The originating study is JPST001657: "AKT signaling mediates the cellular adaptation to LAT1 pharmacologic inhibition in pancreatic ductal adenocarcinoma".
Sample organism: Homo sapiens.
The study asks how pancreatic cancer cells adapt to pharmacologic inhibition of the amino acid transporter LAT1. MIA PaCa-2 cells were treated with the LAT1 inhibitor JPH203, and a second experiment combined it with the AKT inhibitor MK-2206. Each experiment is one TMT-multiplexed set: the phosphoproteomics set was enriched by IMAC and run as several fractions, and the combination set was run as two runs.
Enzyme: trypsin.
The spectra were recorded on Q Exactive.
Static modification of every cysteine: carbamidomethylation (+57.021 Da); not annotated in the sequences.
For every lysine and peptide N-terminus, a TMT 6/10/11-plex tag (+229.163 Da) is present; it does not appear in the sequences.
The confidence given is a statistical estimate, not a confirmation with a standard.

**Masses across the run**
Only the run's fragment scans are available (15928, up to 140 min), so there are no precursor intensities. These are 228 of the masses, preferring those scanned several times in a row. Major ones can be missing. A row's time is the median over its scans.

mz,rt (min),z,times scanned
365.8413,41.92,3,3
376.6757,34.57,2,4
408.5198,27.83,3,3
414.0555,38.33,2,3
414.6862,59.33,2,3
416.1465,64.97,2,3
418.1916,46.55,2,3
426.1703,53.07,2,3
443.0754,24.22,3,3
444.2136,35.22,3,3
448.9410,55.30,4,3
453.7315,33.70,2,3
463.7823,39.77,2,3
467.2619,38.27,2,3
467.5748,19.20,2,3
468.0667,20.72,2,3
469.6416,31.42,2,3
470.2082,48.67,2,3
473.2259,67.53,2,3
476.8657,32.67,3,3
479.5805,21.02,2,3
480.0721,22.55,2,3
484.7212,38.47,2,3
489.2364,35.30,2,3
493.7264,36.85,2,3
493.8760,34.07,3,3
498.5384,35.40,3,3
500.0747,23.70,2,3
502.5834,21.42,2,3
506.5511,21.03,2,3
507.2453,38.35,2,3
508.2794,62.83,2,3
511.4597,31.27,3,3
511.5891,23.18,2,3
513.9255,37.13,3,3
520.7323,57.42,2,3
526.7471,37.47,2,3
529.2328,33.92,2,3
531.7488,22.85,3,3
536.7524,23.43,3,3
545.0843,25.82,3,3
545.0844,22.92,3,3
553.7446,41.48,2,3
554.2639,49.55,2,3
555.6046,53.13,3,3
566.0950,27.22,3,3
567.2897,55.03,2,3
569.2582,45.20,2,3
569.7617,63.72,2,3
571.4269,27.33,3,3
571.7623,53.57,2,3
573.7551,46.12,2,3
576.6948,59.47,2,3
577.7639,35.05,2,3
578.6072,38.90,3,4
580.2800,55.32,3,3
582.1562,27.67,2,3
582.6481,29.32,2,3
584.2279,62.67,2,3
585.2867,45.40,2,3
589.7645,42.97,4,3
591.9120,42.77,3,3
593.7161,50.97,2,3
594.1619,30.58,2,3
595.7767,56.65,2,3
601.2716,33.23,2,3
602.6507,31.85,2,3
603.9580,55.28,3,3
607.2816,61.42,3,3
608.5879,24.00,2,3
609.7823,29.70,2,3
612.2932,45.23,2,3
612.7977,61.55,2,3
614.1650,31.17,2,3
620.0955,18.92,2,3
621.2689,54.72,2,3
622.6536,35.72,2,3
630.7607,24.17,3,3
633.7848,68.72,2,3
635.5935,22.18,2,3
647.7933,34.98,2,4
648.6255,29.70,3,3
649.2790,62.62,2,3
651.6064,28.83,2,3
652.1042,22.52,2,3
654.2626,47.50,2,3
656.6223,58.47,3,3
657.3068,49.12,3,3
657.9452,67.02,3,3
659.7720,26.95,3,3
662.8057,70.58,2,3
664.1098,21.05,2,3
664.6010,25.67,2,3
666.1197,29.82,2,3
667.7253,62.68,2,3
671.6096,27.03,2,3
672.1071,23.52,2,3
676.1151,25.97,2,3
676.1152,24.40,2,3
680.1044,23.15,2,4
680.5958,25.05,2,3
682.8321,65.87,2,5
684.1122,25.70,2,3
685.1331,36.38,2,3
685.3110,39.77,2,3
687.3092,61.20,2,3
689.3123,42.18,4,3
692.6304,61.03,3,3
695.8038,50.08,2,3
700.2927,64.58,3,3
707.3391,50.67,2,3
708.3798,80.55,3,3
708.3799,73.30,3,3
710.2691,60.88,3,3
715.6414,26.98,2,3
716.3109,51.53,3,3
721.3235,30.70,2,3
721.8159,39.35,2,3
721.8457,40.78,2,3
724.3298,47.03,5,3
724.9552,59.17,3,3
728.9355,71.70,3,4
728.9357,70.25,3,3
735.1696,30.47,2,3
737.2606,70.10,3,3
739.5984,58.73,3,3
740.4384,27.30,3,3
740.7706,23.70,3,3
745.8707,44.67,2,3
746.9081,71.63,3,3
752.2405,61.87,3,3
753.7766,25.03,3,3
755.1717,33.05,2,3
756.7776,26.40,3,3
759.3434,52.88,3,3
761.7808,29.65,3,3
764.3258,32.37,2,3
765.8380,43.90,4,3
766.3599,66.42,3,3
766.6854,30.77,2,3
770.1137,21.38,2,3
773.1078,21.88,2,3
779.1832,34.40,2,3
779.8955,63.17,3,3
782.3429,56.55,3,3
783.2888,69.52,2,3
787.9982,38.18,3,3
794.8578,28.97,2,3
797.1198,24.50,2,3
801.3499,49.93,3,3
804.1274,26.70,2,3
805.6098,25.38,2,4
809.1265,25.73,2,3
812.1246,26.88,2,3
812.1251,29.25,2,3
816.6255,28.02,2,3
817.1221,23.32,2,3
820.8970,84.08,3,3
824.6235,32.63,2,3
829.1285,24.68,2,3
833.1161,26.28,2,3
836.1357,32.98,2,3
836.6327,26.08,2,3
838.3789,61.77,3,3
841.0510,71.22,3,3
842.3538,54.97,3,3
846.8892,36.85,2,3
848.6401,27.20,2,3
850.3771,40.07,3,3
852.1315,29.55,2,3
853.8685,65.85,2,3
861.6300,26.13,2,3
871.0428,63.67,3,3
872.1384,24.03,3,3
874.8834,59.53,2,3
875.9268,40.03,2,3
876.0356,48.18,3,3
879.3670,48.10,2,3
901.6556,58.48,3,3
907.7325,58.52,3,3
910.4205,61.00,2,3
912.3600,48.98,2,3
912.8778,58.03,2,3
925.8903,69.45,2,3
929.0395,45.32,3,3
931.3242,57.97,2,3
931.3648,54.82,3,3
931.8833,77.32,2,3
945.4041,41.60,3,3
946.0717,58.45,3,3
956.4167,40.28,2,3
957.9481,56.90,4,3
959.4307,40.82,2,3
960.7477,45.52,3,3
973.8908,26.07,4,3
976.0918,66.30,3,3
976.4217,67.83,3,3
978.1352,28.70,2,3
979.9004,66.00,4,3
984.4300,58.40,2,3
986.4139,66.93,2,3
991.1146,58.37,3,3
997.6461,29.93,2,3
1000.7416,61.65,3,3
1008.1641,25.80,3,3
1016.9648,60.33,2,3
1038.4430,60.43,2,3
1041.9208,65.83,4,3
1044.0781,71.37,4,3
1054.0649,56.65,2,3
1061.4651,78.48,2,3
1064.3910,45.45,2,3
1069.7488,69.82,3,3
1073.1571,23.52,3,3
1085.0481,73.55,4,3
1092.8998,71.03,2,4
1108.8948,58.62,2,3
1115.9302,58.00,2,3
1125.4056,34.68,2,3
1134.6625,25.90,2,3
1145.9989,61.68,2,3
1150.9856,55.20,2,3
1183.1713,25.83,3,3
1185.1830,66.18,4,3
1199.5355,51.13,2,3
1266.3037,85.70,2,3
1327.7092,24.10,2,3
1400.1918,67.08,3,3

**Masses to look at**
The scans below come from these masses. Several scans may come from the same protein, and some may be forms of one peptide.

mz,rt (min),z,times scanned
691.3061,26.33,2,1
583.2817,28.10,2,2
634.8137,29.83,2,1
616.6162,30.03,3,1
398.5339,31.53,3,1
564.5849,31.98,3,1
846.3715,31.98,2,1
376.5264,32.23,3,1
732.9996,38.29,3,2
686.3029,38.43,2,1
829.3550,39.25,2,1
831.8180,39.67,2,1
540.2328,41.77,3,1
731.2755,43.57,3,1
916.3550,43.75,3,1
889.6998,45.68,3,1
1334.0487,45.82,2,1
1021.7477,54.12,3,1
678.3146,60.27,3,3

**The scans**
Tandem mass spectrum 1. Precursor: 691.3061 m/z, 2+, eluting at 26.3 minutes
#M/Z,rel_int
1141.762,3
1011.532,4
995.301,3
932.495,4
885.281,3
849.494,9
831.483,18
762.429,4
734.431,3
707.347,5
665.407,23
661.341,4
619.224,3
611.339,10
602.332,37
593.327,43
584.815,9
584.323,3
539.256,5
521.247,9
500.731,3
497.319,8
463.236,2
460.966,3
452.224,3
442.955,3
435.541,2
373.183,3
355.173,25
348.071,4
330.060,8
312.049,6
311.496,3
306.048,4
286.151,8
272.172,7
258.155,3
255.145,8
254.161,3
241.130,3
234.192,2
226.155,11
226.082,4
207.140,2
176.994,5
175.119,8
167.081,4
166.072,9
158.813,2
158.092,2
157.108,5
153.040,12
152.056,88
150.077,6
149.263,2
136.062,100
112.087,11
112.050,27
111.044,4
Peptide call: unknown

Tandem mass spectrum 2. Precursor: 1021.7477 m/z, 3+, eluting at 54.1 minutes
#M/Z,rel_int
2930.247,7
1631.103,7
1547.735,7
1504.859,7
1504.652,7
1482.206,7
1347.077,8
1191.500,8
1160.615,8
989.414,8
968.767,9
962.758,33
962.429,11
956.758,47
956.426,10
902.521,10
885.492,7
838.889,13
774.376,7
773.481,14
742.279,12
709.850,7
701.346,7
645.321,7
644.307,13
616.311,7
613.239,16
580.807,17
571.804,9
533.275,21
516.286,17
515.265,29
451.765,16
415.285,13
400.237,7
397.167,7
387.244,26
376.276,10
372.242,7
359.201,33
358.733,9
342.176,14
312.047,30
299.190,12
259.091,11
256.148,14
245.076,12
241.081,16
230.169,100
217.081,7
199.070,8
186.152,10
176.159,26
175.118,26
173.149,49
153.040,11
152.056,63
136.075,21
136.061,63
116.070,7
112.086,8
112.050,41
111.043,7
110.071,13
Peptide call: S(ph)TDEY(ph)SEADEEEEEEEGKPSR
Est. probability: 55%
Competing matches: S(ph)TDEYS(ph)EADEEEEEEEGKPSR - 40%
Positional isomers that this scan does not fully resolve.
Ions assigned (first sequence):
112.086 → imm. R-17
136.075 → imm. Y
175.118 → y1
230.169 → intact tag
342.176 → y3-17
358.733 → y4^2
359.201 → y3
387.244 → y5^2
397.167 → b1
400.237 → b2-98
451.765 → y6^2
515.265 → b3-98
516.286 → y7^2
571.804 → y8-18^2
580.807 → y8^2
613.239 → b3
644.307 → b4-98
645.321 → y9^2
709.850 → y10^2
742.279 → b4
773.481 → y5
774.376 → y11^2
838.889 → y12^2
885.492 → y6-17
902.521 → y6
1160.615 → y8
1547.735 → y11

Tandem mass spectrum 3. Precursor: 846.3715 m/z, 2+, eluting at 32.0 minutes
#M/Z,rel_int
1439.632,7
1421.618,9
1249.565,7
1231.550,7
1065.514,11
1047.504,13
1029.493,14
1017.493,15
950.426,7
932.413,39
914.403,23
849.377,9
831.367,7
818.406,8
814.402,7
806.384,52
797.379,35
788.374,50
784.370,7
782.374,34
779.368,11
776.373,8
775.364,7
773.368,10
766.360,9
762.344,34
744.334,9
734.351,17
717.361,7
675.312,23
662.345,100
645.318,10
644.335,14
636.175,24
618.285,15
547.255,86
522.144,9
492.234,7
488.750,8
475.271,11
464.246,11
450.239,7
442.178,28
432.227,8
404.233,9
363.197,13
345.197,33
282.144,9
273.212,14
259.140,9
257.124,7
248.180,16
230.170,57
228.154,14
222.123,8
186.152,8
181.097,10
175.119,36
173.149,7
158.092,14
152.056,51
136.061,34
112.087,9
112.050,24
Peptide call: DSDAGSST(ph)PTTSTR
Est. probability: 95%
Ions assigned:
112.087 → imm. R-17
158.092 → y1-17
175.119 → y1
230.170 → intact tag
259.140 → y2-17
345.197 → b1
363.197 → y3
404.233 → a2
432.227 → b2
464.246 → y4
547.255 → b3
644.335 → y6-18
645.318 → y6-17
662.345 → y6
675.312 → b5
734.351 → a6
744.334 → b6-18
762.344 → b6
797.379 → precursor-98^2
831.367 → b7-18
849.377 → b7
932.413 → b8-98
1047.504 → y11-98
1231.550 → b11-98
1249.565 → y13-98

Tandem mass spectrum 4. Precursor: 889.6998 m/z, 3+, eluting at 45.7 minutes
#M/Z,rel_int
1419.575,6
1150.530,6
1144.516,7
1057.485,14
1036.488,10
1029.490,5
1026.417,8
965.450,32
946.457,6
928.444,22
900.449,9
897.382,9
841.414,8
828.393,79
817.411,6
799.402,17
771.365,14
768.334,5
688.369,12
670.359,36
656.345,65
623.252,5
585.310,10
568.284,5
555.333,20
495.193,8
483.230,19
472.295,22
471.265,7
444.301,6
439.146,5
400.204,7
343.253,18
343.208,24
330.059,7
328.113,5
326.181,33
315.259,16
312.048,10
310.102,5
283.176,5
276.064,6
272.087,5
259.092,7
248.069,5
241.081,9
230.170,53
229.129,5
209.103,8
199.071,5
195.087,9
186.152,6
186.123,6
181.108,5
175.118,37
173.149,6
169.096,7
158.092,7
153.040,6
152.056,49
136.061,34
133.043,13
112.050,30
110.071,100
Peptide call: IET(ph)DEEESCDNAHGDANQPAR
Est. probability: 99%
Ions assigned:
110.071 → imm. H
133.043 → imm. C(cam)
158.092 → y1-17
169.096 → int. PA
175.118 → y1
181.108 → int. AH-28
195.087 → int. HG
209.103 → int. AH
229.129 → y2-17
230.170 → intact tag
241.081 → int. EE-18
248.069 → int. SC
259.092 → int. EE
276.064 → int. CD
315.259 → a1
326.181 → y3-17
343.208 → y3
343.253 → b1
444.301 → a2
471.265 → y4
472.295 → b2
483.230 → y9^2
555.333 → b3-98
568.284 → y5-17
585.310 → y5
656.345 → y6
670.359 → b4-98
768.334 → b4
771.365 → y7
799.402 → b5-98
828.393 → y8
897.382 → b5
928.444 → b6-98
965.450 → y9
1026.417 → b6
1036.488 → y10
1057.485 → b7-98
1144.516 → b8-98
1150.530 → y11
1419.575 → b10-98

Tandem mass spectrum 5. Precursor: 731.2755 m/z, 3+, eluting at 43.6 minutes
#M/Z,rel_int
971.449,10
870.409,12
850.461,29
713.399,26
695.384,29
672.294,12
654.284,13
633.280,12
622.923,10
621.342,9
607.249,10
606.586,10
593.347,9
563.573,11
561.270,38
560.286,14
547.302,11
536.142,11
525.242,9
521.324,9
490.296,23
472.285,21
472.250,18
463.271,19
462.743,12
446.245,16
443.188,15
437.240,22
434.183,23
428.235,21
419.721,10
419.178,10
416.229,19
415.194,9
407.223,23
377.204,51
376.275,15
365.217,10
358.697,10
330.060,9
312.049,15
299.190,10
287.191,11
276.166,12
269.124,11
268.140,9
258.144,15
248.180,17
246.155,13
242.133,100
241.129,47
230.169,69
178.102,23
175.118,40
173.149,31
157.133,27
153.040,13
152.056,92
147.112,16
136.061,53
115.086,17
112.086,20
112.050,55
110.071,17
Peptide call: no confident match

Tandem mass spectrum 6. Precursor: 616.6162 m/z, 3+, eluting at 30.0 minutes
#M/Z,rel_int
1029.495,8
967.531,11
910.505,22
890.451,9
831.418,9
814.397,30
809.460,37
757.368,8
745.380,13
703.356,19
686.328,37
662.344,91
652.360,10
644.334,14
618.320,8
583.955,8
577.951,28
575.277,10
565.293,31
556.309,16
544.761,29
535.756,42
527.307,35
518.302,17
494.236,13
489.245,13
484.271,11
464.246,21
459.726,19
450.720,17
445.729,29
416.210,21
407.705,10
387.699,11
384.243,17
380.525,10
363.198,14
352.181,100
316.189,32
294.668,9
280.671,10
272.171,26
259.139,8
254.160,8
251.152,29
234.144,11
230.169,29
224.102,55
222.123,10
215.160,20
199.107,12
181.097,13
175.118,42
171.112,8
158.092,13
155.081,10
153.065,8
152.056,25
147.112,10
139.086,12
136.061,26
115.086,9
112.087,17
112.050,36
Against scan 3, this peptide measures about 156.10 Da heavier. Recurring here: scan 3's y1, y3, y4 and y6. Shifted by that mass: that scan's b3 to 703.356 (b4 here), b5 to 831.418 (b6 here).
Peptide call: RDSDAGSST(ph)PTTSTR
Est. probability: 75%
Competing matches: RDSDAGSS(ph)TPTTSTR - 20%; RDSDAGS(ph)STPTTSTR - 5%
Positional isomers that this scan does not fully resolve.
Ions assigned (first sequence):
112.087 → imm. R-17
158.092 → y1-17
171.112 → int. PT-28
175.118 → y1
181.097 → int. PT-18
199.107 → int. PT
230.169 → intact tag
251.152 → b2^2
259.139 → y2-17
294.668 → b3^2
352.181 → b4^2
363.198 → y3
387.699 → b5^2
416.210 → b6^2
450.720 → b7-18^2
459.726 → b7^2
464.246 → y4
484.271 → b2-17
494.236 → b8-18^2
544.761 → b9-98^2
565.293 → y5
583.955 → precursor-98^3
644.334 → y6-18
662.344 → y6
686.328 → b4-17
703.356 → b4
745.380 → y7-98
757.368 → b5-17
831.418 → b6

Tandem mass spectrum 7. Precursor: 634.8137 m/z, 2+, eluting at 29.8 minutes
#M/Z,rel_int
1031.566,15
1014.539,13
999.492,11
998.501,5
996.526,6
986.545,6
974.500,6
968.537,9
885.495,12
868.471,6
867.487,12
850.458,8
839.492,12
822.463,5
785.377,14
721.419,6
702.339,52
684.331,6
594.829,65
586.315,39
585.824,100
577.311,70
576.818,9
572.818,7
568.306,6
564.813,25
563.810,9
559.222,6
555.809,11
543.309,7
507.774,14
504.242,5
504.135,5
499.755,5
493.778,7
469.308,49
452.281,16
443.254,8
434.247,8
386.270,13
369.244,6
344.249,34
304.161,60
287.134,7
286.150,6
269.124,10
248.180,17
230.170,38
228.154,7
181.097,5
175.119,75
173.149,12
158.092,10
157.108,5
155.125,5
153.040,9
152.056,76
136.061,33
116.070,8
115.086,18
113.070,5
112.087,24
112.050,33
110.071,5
Peptide call: RT(ph)PTAEER
Est. probability: 99%
Ions assigned:
112.087 → imm. R-17
157.108 → y1-18
158.092 → y1-17
175.119 → y1
230.170 → intact tag
286.150 → y2-18
287.134 → y2-17
304.161 → y2
386.270 → b1
434.247 → b6-98^2
469.308 → b2-98
504.242 → y4
585.824 → precursor-98^2
684.331 → y6-18
702.339 → y6
785.377 → y7-98
867.487 → b6-98
996.526 → b7-98

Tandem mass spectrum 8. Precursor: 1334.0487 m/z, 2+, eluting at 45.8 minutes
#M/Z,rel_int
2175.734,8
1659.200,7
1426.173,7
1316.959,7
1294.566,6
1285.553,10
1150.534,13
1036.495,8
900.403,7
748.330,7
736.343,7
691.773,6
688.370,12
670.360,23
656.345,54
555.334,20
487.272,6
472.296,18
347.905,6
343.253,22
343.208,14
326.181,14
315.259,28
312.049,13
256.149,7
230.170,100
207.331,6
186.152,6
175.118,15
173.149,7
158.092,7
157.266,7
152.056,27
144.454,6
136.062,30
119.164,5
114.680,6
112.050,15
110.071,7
The same neutral mass as scan 4, in a different charge state and at about the same time. A modification may sit on another residue here, which would move the fragments between the two sites. The peaks in common include that scan's b1, b2, y1, y3, y6, y10 and y11.
Peptide call: IETDEEES(ph)CDNAHGDANQPAR
Est. probability: 65%
Competing matches: IET(ph)DEEESCDNAHGDANQPAR - 20%
Positional isomers that this scan does not fully resolve.
Ions assigned (first sequence):
110.071 → imm. H
158.092 → y1-17
175.118 → y1
230.170 → intact tag
315.259 → a1
326.181 → y3-17
343.208 → y3
343.253 → b1
472.296 → b2
555.334 → b3-18
656.345 → y6
670.360 → b4-18
688.370 → b4
1036.495 → y10
1150.534 → y11

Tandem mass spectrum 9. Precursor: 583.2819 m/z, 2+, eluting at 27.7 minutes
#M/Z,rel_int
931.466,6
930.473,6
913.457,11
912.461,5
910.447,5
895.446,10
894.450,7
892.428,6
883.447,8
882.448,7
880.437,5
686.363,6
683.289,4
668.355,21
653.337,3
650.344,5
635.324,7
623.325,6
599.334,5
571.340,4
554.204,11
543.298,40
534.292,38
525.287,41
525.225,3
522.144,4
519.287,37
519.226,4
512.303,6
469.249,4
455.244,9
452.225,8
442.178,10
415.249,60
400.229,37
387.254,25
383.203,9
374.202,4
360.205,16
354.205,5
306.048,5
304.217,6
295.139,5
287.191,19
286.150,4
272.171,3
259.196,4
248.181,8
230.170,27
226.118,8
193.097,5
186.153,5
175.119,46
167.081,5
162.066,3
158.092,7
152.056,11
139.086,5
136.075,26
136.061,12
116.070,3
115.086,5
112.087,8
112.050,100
Peptide call: GQPSS(ph)PQR
Est. probability: 99%
Ions assigned:
112.087 → imm. R-17
158.092 → y1-17
175.119 → y1
230.170 → intact tag
259.196 → a1
286.150 → y2-17
287.191 → b1
383.203 → y3-17
387.254 → a2
400.229 → y3
415.249 → b2
469.249 → y4-98
512.303 → b3
534.292 → precursor-98^2
571.340 → a4
599.334 → b4
653.337 → y6-98
668.355 → b5-98

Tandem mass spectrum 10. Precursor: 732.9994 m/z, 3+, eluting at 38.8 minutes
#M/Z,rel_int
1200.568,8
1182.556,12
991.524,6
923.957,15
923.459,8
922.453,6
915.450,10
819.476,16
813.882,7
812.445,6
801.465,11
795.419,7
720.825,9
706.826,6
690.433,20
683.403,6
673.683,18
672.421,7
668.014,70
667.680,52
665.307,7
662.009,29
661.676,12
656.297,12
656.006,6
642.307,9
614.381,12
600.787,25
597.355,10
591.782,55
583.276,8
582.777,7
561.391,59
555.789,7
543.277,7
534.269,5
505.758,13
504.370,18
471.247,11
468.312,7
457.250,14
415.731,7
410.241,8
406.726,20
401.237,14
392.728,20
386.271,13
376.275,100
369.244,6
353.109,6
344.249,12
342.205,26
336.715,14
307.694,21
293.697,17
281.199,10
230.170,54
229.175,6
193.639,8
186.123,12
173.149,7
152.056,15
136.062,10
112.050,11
Peptide call: no reliable match

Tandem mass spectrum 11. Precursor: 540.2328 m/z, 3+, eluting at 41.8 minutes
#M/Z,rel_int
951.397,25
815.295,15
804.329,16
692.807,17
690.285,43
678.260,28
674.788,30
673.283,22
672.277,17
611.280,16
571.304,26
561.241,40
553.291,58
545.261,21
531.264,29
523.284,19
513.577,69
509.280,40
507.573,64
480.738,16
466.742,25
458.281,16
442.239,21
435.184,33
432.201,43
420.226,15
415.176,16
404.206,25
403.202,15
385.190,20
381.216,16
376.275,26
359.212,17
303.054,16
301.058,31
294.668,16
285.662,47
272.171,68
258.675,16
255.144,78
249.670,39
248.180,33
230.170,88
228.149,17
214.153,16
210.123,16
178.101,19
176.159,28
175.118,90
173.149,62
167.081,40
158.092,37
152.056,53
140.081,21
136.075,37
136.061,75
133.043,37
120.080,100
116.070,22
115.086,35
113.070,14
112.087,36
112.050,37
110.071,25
Peptide call: S(ph)RDFNEECPR
Est. probability: 99%
Ions assigned:
112.087 → imm. R-17
120.080 → imm. F
133.043 → imm. C(cam)
158.092 → y1-17
175.118 → y1
228.149 → b2-98^2
230.170 → intact tag
255.144 → y2-17
272.171 → y2
285.662 → b3-98^2
415.176 → y3-17
432.201 → y3
480.738 → b6-98^2
507.573 → precursor-98^3
545.261 → b7-98^2
561.241 → y4
672.277 → y5-18
690.285 → y5
804.329 → y6
951.397 → y7

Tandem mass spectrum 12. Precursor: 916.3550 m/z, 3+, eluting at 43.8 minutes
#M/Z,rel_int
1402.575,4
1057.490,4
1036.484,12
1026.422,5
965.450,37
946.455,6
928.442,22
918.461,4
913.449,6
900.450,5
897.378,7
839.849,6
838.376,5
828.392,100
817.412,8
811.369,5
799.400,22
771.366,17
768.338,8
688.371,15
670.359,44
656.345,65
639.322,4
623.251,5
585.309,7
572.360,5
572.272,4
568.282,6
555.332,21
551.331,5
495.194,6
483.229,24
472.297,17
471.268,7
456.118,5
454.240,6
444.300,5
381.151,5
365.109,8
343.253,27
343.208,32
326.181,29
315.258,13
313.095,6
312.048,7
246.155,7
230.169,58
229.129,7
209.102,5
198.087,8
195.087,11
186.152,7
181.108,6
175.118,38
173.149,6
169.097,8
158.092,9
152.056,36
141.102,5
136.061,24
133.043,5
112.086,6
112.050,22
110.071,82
Compared with scan 4, the neutral mass is about 79.97 Da heavier. Shared peaks include that scan's y4, y5, y6, y7, y8, y9, y9^2 and y10.
Peptide call: IET(ph)DEEES(ph)CDNAHGDANQPAR
Est. probability: 99%
Ions assigned:
110.071 → imm. H
112.086 → imm. R-17
133.043 → imm. C(cam)
141.102 → int. PA-28
158.092 → y1-17
169.097 → int. PA
175.118 → y1
181.108 → int. AH-28
195.087 → int. HG
209.102 → int. AH
229.129 → y2-17
230.169 → intact tag
246.155 → y2
315.258 → a1
326.181 → y3-17
343.208 → y3
343.253 → b1
381.151 → int. AHGD
444.300 → a2
454.240 → y4-17
471.268 → y4
472.297 → b2
483.229 → y9^2
555.332 → b3-98
568.282 → y5-17
585.309 → y5
639.322 → y6-17
656.345 → y6
670.359 → b4-98
768.338 → b4
771.366 → y7
799.400 → b5-98
811.369 → y8-17
828.392 → y8
897.378 → b5
928.442 → b6-98
965.450 → y9
1026.422 → b6
1036.484 → y10
1057.490 → b7-98

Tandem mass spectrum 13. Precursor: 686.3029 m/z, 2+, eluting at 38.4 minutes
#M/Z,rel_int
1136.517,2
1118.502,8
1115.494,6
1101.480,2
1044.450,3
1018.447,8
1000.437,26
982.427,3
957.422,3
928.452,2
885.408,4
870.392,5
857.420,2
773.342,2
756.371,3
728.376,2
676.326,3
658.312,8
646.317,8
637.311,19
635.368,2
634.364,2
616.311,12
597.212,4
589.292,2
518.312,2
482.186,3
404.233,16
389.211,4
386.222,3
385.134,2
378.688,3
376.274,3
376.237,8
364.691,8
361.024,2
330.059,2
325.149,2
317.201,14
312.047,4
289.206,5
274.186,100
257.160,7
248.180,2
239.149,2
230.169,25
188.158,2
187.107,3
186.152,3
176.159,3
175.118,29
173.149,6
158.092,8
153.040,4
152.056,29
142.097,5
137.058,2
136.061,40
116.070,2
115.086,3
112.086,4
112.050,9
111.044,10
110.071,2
Peptide call: SSPDS(ph)AEDVR
Est. probability: 99%
Ions assigned:
112.086 → imm. R-17
158.092 → y1-17
175.118 → y1
230.169 → intact tag
257.160 → y2-17
274.186 → y2
289.206 → a1
317.201 → b1
376.237 → a2
386.222 → b2-18
389.211 → y3
404.233 → b2
589.292 → y5
616.311 → b4
637.311 → precursor-98^2
658.312 → y6-98
756.371 → b6-98
773.342 → y7-98
870.392 → y8-98
885.408 → b7-98
957.422 → y9-98
1000.437 → b8-98

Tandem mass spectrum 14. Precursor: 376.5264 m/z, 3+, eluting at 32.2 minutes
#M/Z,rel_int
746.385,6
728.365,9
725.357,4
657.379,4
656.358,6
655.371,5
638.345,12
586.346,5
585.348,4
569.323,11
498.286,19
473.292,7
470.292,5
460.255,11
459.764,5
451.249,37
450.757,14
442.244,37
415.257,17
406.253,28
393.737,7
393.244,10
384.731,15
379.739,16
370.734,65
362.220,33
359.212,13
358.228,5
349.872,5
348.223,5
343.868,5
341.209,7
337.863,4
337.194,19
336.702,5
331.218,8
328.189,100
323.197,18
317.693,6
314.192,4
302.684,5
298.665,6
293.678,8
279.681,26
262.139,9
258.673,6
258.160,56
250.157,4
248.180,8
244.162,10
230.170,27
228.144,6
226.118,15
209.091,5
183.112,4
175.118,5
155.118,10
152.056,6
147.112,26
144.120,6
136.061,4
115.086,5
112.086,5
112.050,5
Peptide call: ERASLS(ph)R
Est. probability: 60%
Competing matches: ERAS(ph)LSR - 35%
Positional isomers that this scan does not fully resolve.
Ions assigned (first sequence):
112.086 → imm. R-17
175.118 → y1
230.170 → intact tag
258.160 → b2^2
293.678 → b3^2
328.189 → b4-18^2
331.218 → a1
337.194 → b4^2
343.868 → precursor-98^3
359.212 → b1
384.731 → b5-18^2
393.737 → b5^2
498.286 → b2-17
569.323 → b3-17
586.346 → b3
655.371 → b4-18
656.358 → b4-17

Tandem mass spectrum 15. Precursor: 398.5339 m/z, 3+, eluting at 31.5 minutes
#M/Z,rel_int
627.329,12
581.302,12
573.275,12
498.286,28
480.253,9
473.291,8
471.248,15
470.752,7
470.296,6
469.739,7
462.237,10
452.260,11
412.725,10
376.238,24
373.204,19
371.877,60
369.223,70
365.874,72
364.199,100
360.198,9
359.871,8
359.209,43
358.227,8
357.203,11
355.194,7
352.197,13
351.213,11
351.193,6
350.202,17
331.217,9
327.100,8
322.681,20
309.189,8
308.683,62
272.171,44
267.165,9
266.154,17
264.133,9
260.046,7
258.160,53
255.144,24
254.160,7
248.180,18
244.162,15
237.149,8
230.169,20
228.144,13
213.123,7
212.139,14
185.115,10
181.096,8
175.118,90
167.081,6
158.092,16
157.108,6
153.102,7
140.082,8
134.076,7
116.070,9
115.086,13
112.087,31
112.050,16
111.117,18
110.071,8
Peptide call: ERET(ph)PPR
Est. probability: 99%
Ions assigned:
112.087 → imm. R-17
157.108 → y1-18
158.092 → y1-17
175.118 → y1
185.115 → y3^2
230.169 → intact tag
254.160 → y2-18
255.144 → y2-17
258.160 → b2^2
272.171 → y2
322.681 → b3^2
331.217 → a1
351.213 → y3-18
352.197 → y3-17
359.209 → b1
364.199 → b4-98^2
365.874 → precursor-98^3
369.223 → y3
412.725 → b5-98^2
452.260 → y4-98
498.286 → b2-17
581.302 → y5-98
627.329 → b3-17

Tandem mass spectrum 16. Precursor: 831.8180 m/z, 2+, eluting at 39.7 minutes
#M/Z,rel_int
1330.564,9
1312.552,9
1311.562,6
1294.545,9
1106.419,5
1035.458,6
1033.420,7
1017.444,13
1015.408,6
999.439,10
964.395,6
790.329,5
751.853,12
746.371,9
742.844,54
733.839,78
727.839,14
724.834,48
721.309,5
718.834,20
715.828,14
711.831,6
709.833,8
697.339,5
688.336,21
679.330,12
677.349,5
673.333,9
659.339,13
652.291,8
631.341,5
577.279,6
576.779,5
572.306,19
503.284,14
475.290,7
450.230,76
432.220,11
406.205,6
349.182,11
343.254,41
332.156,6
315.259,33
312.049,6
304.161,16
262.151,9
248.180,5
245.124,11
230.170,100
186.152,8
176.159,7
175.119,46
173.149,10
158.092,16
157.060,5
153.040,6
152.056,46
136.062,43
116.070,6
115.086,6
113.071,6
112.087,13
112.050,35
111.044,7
Peptide call: LCSSS(ph)S(ph)SDTSSR
Est. probability: 55%
Competing matches: LCS(ph)SSS(ph)SDTSSR - 30%
Positional isomers that this scan does not fully resolve.
Ions assigned (first sequence):
112.087 → imm. R-17
158.092 → y1-17
175.119 → y1
230.170 → intact tag
245.124 → y2-17
262.151 → y2
315.259 → a1
332.156 → y3-17
343.254 → b1
349.182 → y3
432.220 → y4-18
450.230 → y4
475.290 → a2
503.284 → b2
572.306 → b3-18
652.291 → y6
659.339 → b4-18
677.349 → b4
721.309 → y7-98
746.371 → b5-98

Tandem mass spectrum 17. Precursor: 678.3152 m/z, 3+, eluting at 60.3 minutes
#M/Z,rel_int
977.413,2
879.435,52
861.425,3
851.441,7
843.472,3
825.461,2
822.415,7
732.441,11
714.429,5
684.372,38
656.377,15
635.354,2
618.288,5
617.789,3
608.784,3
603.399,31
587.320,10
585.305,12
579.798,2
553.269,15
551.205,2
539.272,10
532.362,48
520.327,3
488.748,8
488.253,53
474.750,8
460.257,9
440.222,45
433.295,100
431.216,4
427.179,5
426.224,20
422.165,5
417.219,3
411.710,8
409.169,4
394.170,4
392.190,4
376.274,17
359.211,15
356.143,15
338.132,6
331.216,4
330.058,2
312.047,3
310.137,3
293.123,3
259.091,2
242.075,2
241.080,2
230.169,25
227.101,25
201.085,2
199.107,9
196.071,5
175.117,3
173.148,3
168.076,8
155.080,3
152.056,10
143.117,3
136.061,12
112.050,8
Peptide call: EEPVS(ph)S(ph)GPEEAVGK
Est. probability: 99%
Ions assigned:
155.080 → int. GP
199.107 → int. EP-28
201.085 → int. EA
227.101 → int. EP
230.169 → intact tag
241.080 → int. EE-18
259.091 → int. EE
331.216 → a1
338.132 → int. PEE-18
356.143 → int. PEE
359.211 → b1
376.274 → y1
427.179 → int. PEEA
433.295 → y2
460.257 → a2
488.253 → b2
532.362 → y3
585.305 → b3
603.399 → y4
656.377 → a4
684.372 → b4
714.429 → y5-18
732.441 → y5
843.472 → y6-18
977.413 → b7-98

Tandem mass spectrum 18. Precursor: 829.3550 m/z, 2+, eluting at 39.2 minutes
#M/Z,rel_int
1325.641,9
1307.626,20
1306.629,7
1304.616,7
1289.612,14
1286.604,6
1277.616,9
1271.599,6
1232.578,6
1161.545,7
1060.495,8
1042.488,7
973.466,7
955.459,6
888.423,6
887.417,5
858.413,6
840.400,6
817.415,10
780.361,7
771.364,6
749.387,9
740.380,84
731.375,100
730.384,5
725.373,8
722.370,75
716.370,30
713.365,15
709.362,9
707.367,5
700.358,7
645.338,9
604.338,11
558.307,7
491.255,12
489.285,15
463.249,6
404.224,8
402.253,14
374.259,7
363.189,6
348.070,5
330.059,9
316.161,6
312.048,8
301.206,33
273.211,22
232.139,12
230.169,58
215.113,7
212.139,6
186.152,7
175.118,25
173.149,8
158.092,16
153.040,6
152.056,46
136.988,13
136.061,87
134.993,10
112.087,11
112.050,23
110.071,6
Peptide call: ATSS(ph)SSGS(ph)LSATGR
Est. probability: 40%
Competing matches: ATSSS(ph)SGS(ph)LSATGR - 25%; ATSS(ph)SS(ph)GSLSATGR - 15%; ATSSS(ph)S(ph)GSLSATGR - 10%
Positional isomers that this scan does not fully resolve.
Ions assigned (first sequence):
112.087 → imm. R-17
158.092 → y1-17
175.118 → y1
215.113 → y2-17
230.169 → intact tag
232.139 → y2
273.211 → a1
301.206 → b1
316.161 → y3-17
374.259 → a2
402.253 → b2
404.224 → y4
489.285 → b3
491.255 → y5
558.307 → b4-98
604.338 → y6
645.338 → b5-98
730.384 → y8-98
780.361 → precursor-98^2
817.415 → y9-98

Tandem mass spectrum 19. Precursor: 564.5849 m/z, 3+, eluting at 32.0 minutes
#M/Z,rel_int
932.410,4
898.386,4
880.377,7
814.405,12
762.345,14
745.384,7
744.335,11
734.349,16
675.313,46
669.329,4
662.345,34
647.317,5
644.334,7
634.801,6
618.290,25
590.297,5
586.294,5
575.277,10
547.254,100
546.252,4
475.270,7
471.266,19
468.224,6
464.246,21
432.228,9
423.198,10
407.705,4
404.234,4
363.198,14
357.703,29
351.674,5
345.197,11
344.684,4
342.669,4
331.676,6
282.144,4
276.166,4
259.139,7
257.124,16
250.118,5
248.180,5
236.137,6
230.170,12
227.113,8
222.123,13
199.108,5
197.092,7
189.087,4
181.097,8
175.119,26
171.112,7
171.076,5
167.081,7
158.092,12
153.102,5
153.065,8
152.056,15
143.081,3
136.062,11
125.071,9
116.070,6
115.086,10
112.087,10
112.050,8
Same neutral mass as scan 3, at another charge and at about the same time. Shared peaks include that scan's b2, b3, b5, b6, y1, y3, y4 and y6.
Peptide call: DSDAGSST(ph)PTTSTR
Est. probability: 95%
Ions assigned:
112.087 → imm. R-17
158.092 → y1-17
171.076 → int. TS-18
171.112 → int. PT-28
175.119 → y1
181.097 → int. PT-18
189.087 → int. TS
199.108 → int. PT
230.170 → intact tag
259.139 → y2-17
276.166 → y2
331.676 → y6^2
345.197 → b1
363.198 → y3
404.234 → a2
432.228 → b2
464.246 → y4
547.254 → b3
590.297 → a4
618.290 → b4
644.334 → y6-18
647.317 → a5
662.345 → y6
675.313 → b5
734.349 → a6
744.335 → b6-18
745.384 → y7-98
762.345 → b6
932.410 → b8-98

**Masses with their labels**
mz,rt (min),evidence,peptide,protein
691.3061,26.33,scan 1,unknown,-
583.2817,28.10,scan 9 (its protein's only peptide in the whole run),GQPSS(ph)PQR,CD2BP2 (rests on one peptide)
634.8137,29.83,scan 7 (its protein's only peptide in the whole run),RT(ph)PTAEER,FTO (rests on one peptide)
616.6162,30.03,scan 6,RDSDAGSST(ph)PTTSTR (site uncertain),SMARCA4
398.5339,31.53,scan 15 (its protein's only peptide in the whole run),ERET(ph)PPR,SFPQ (rests on one peptide)
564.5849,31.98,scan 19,DSDAGSST(ph)PTTSTR,SMARCA4
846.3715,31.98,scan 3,DSDAGSST(ph)PTTSTR,SMARCA4
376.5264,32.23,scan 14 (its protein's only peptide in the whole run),ERASLS(ph)R (site uncertain),BICRAL (rests on one peptide)
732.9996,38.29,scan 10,unknown,-
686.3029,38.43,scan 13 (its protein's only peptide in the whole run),SSPDS(ph)AEDVR,"AHSG of Bos taurus, a contaminant (rests on one peptide)"
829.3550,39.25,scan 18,ATSS(ph)SSGS(ph)LSATGR (site uncertain),LMNB2
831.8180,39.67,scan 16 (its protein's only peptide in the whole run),LCSSS(ph)S(ph)SDTSSR (site uncertain),ZC3HC1 (rests on one peptide)
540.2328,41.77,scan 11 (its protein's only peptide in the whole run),S(ph)RDFNEECPR,ILK (rests on one peptide)
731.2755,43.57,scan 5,unknown,-
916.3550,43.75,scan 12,IET(ph)DEEES(ph)CDNAHGDANQPAR,RSF1
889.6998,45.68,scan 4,IET(ph)DEEESCDNAHGDANQPAR,RSF1
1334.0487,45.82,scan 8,IETDEEES(ph)CDNAHGDANQPAR (site uncertain),RSF1
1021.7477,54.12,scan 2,S(ph)TDEY(ph)SEADEEEEEEEGKPSR (site uncertain),RSF1
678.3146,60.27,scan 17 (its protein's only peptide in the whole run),EEPVS(ph)S(ph)GPEEAVGK,NOP56 (rests on one peptide)

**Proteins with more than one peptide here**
- Scans 2, 4, 8 and 12: 2 peptides of Remodeling and spacing factor 1 (RSF1, Q96T23). These scans cover residues 1277-1297 and 1303-1323 of its 1441 residues.
- Scans 3, 6 and 19: 2 peptides of SWI/SNF-related matrix-associated actin-dependent regulator of chromatin subfamily A member 4 (SMARCA4, P51532). These scans cover residues 1415-1429 of its 1647 residues.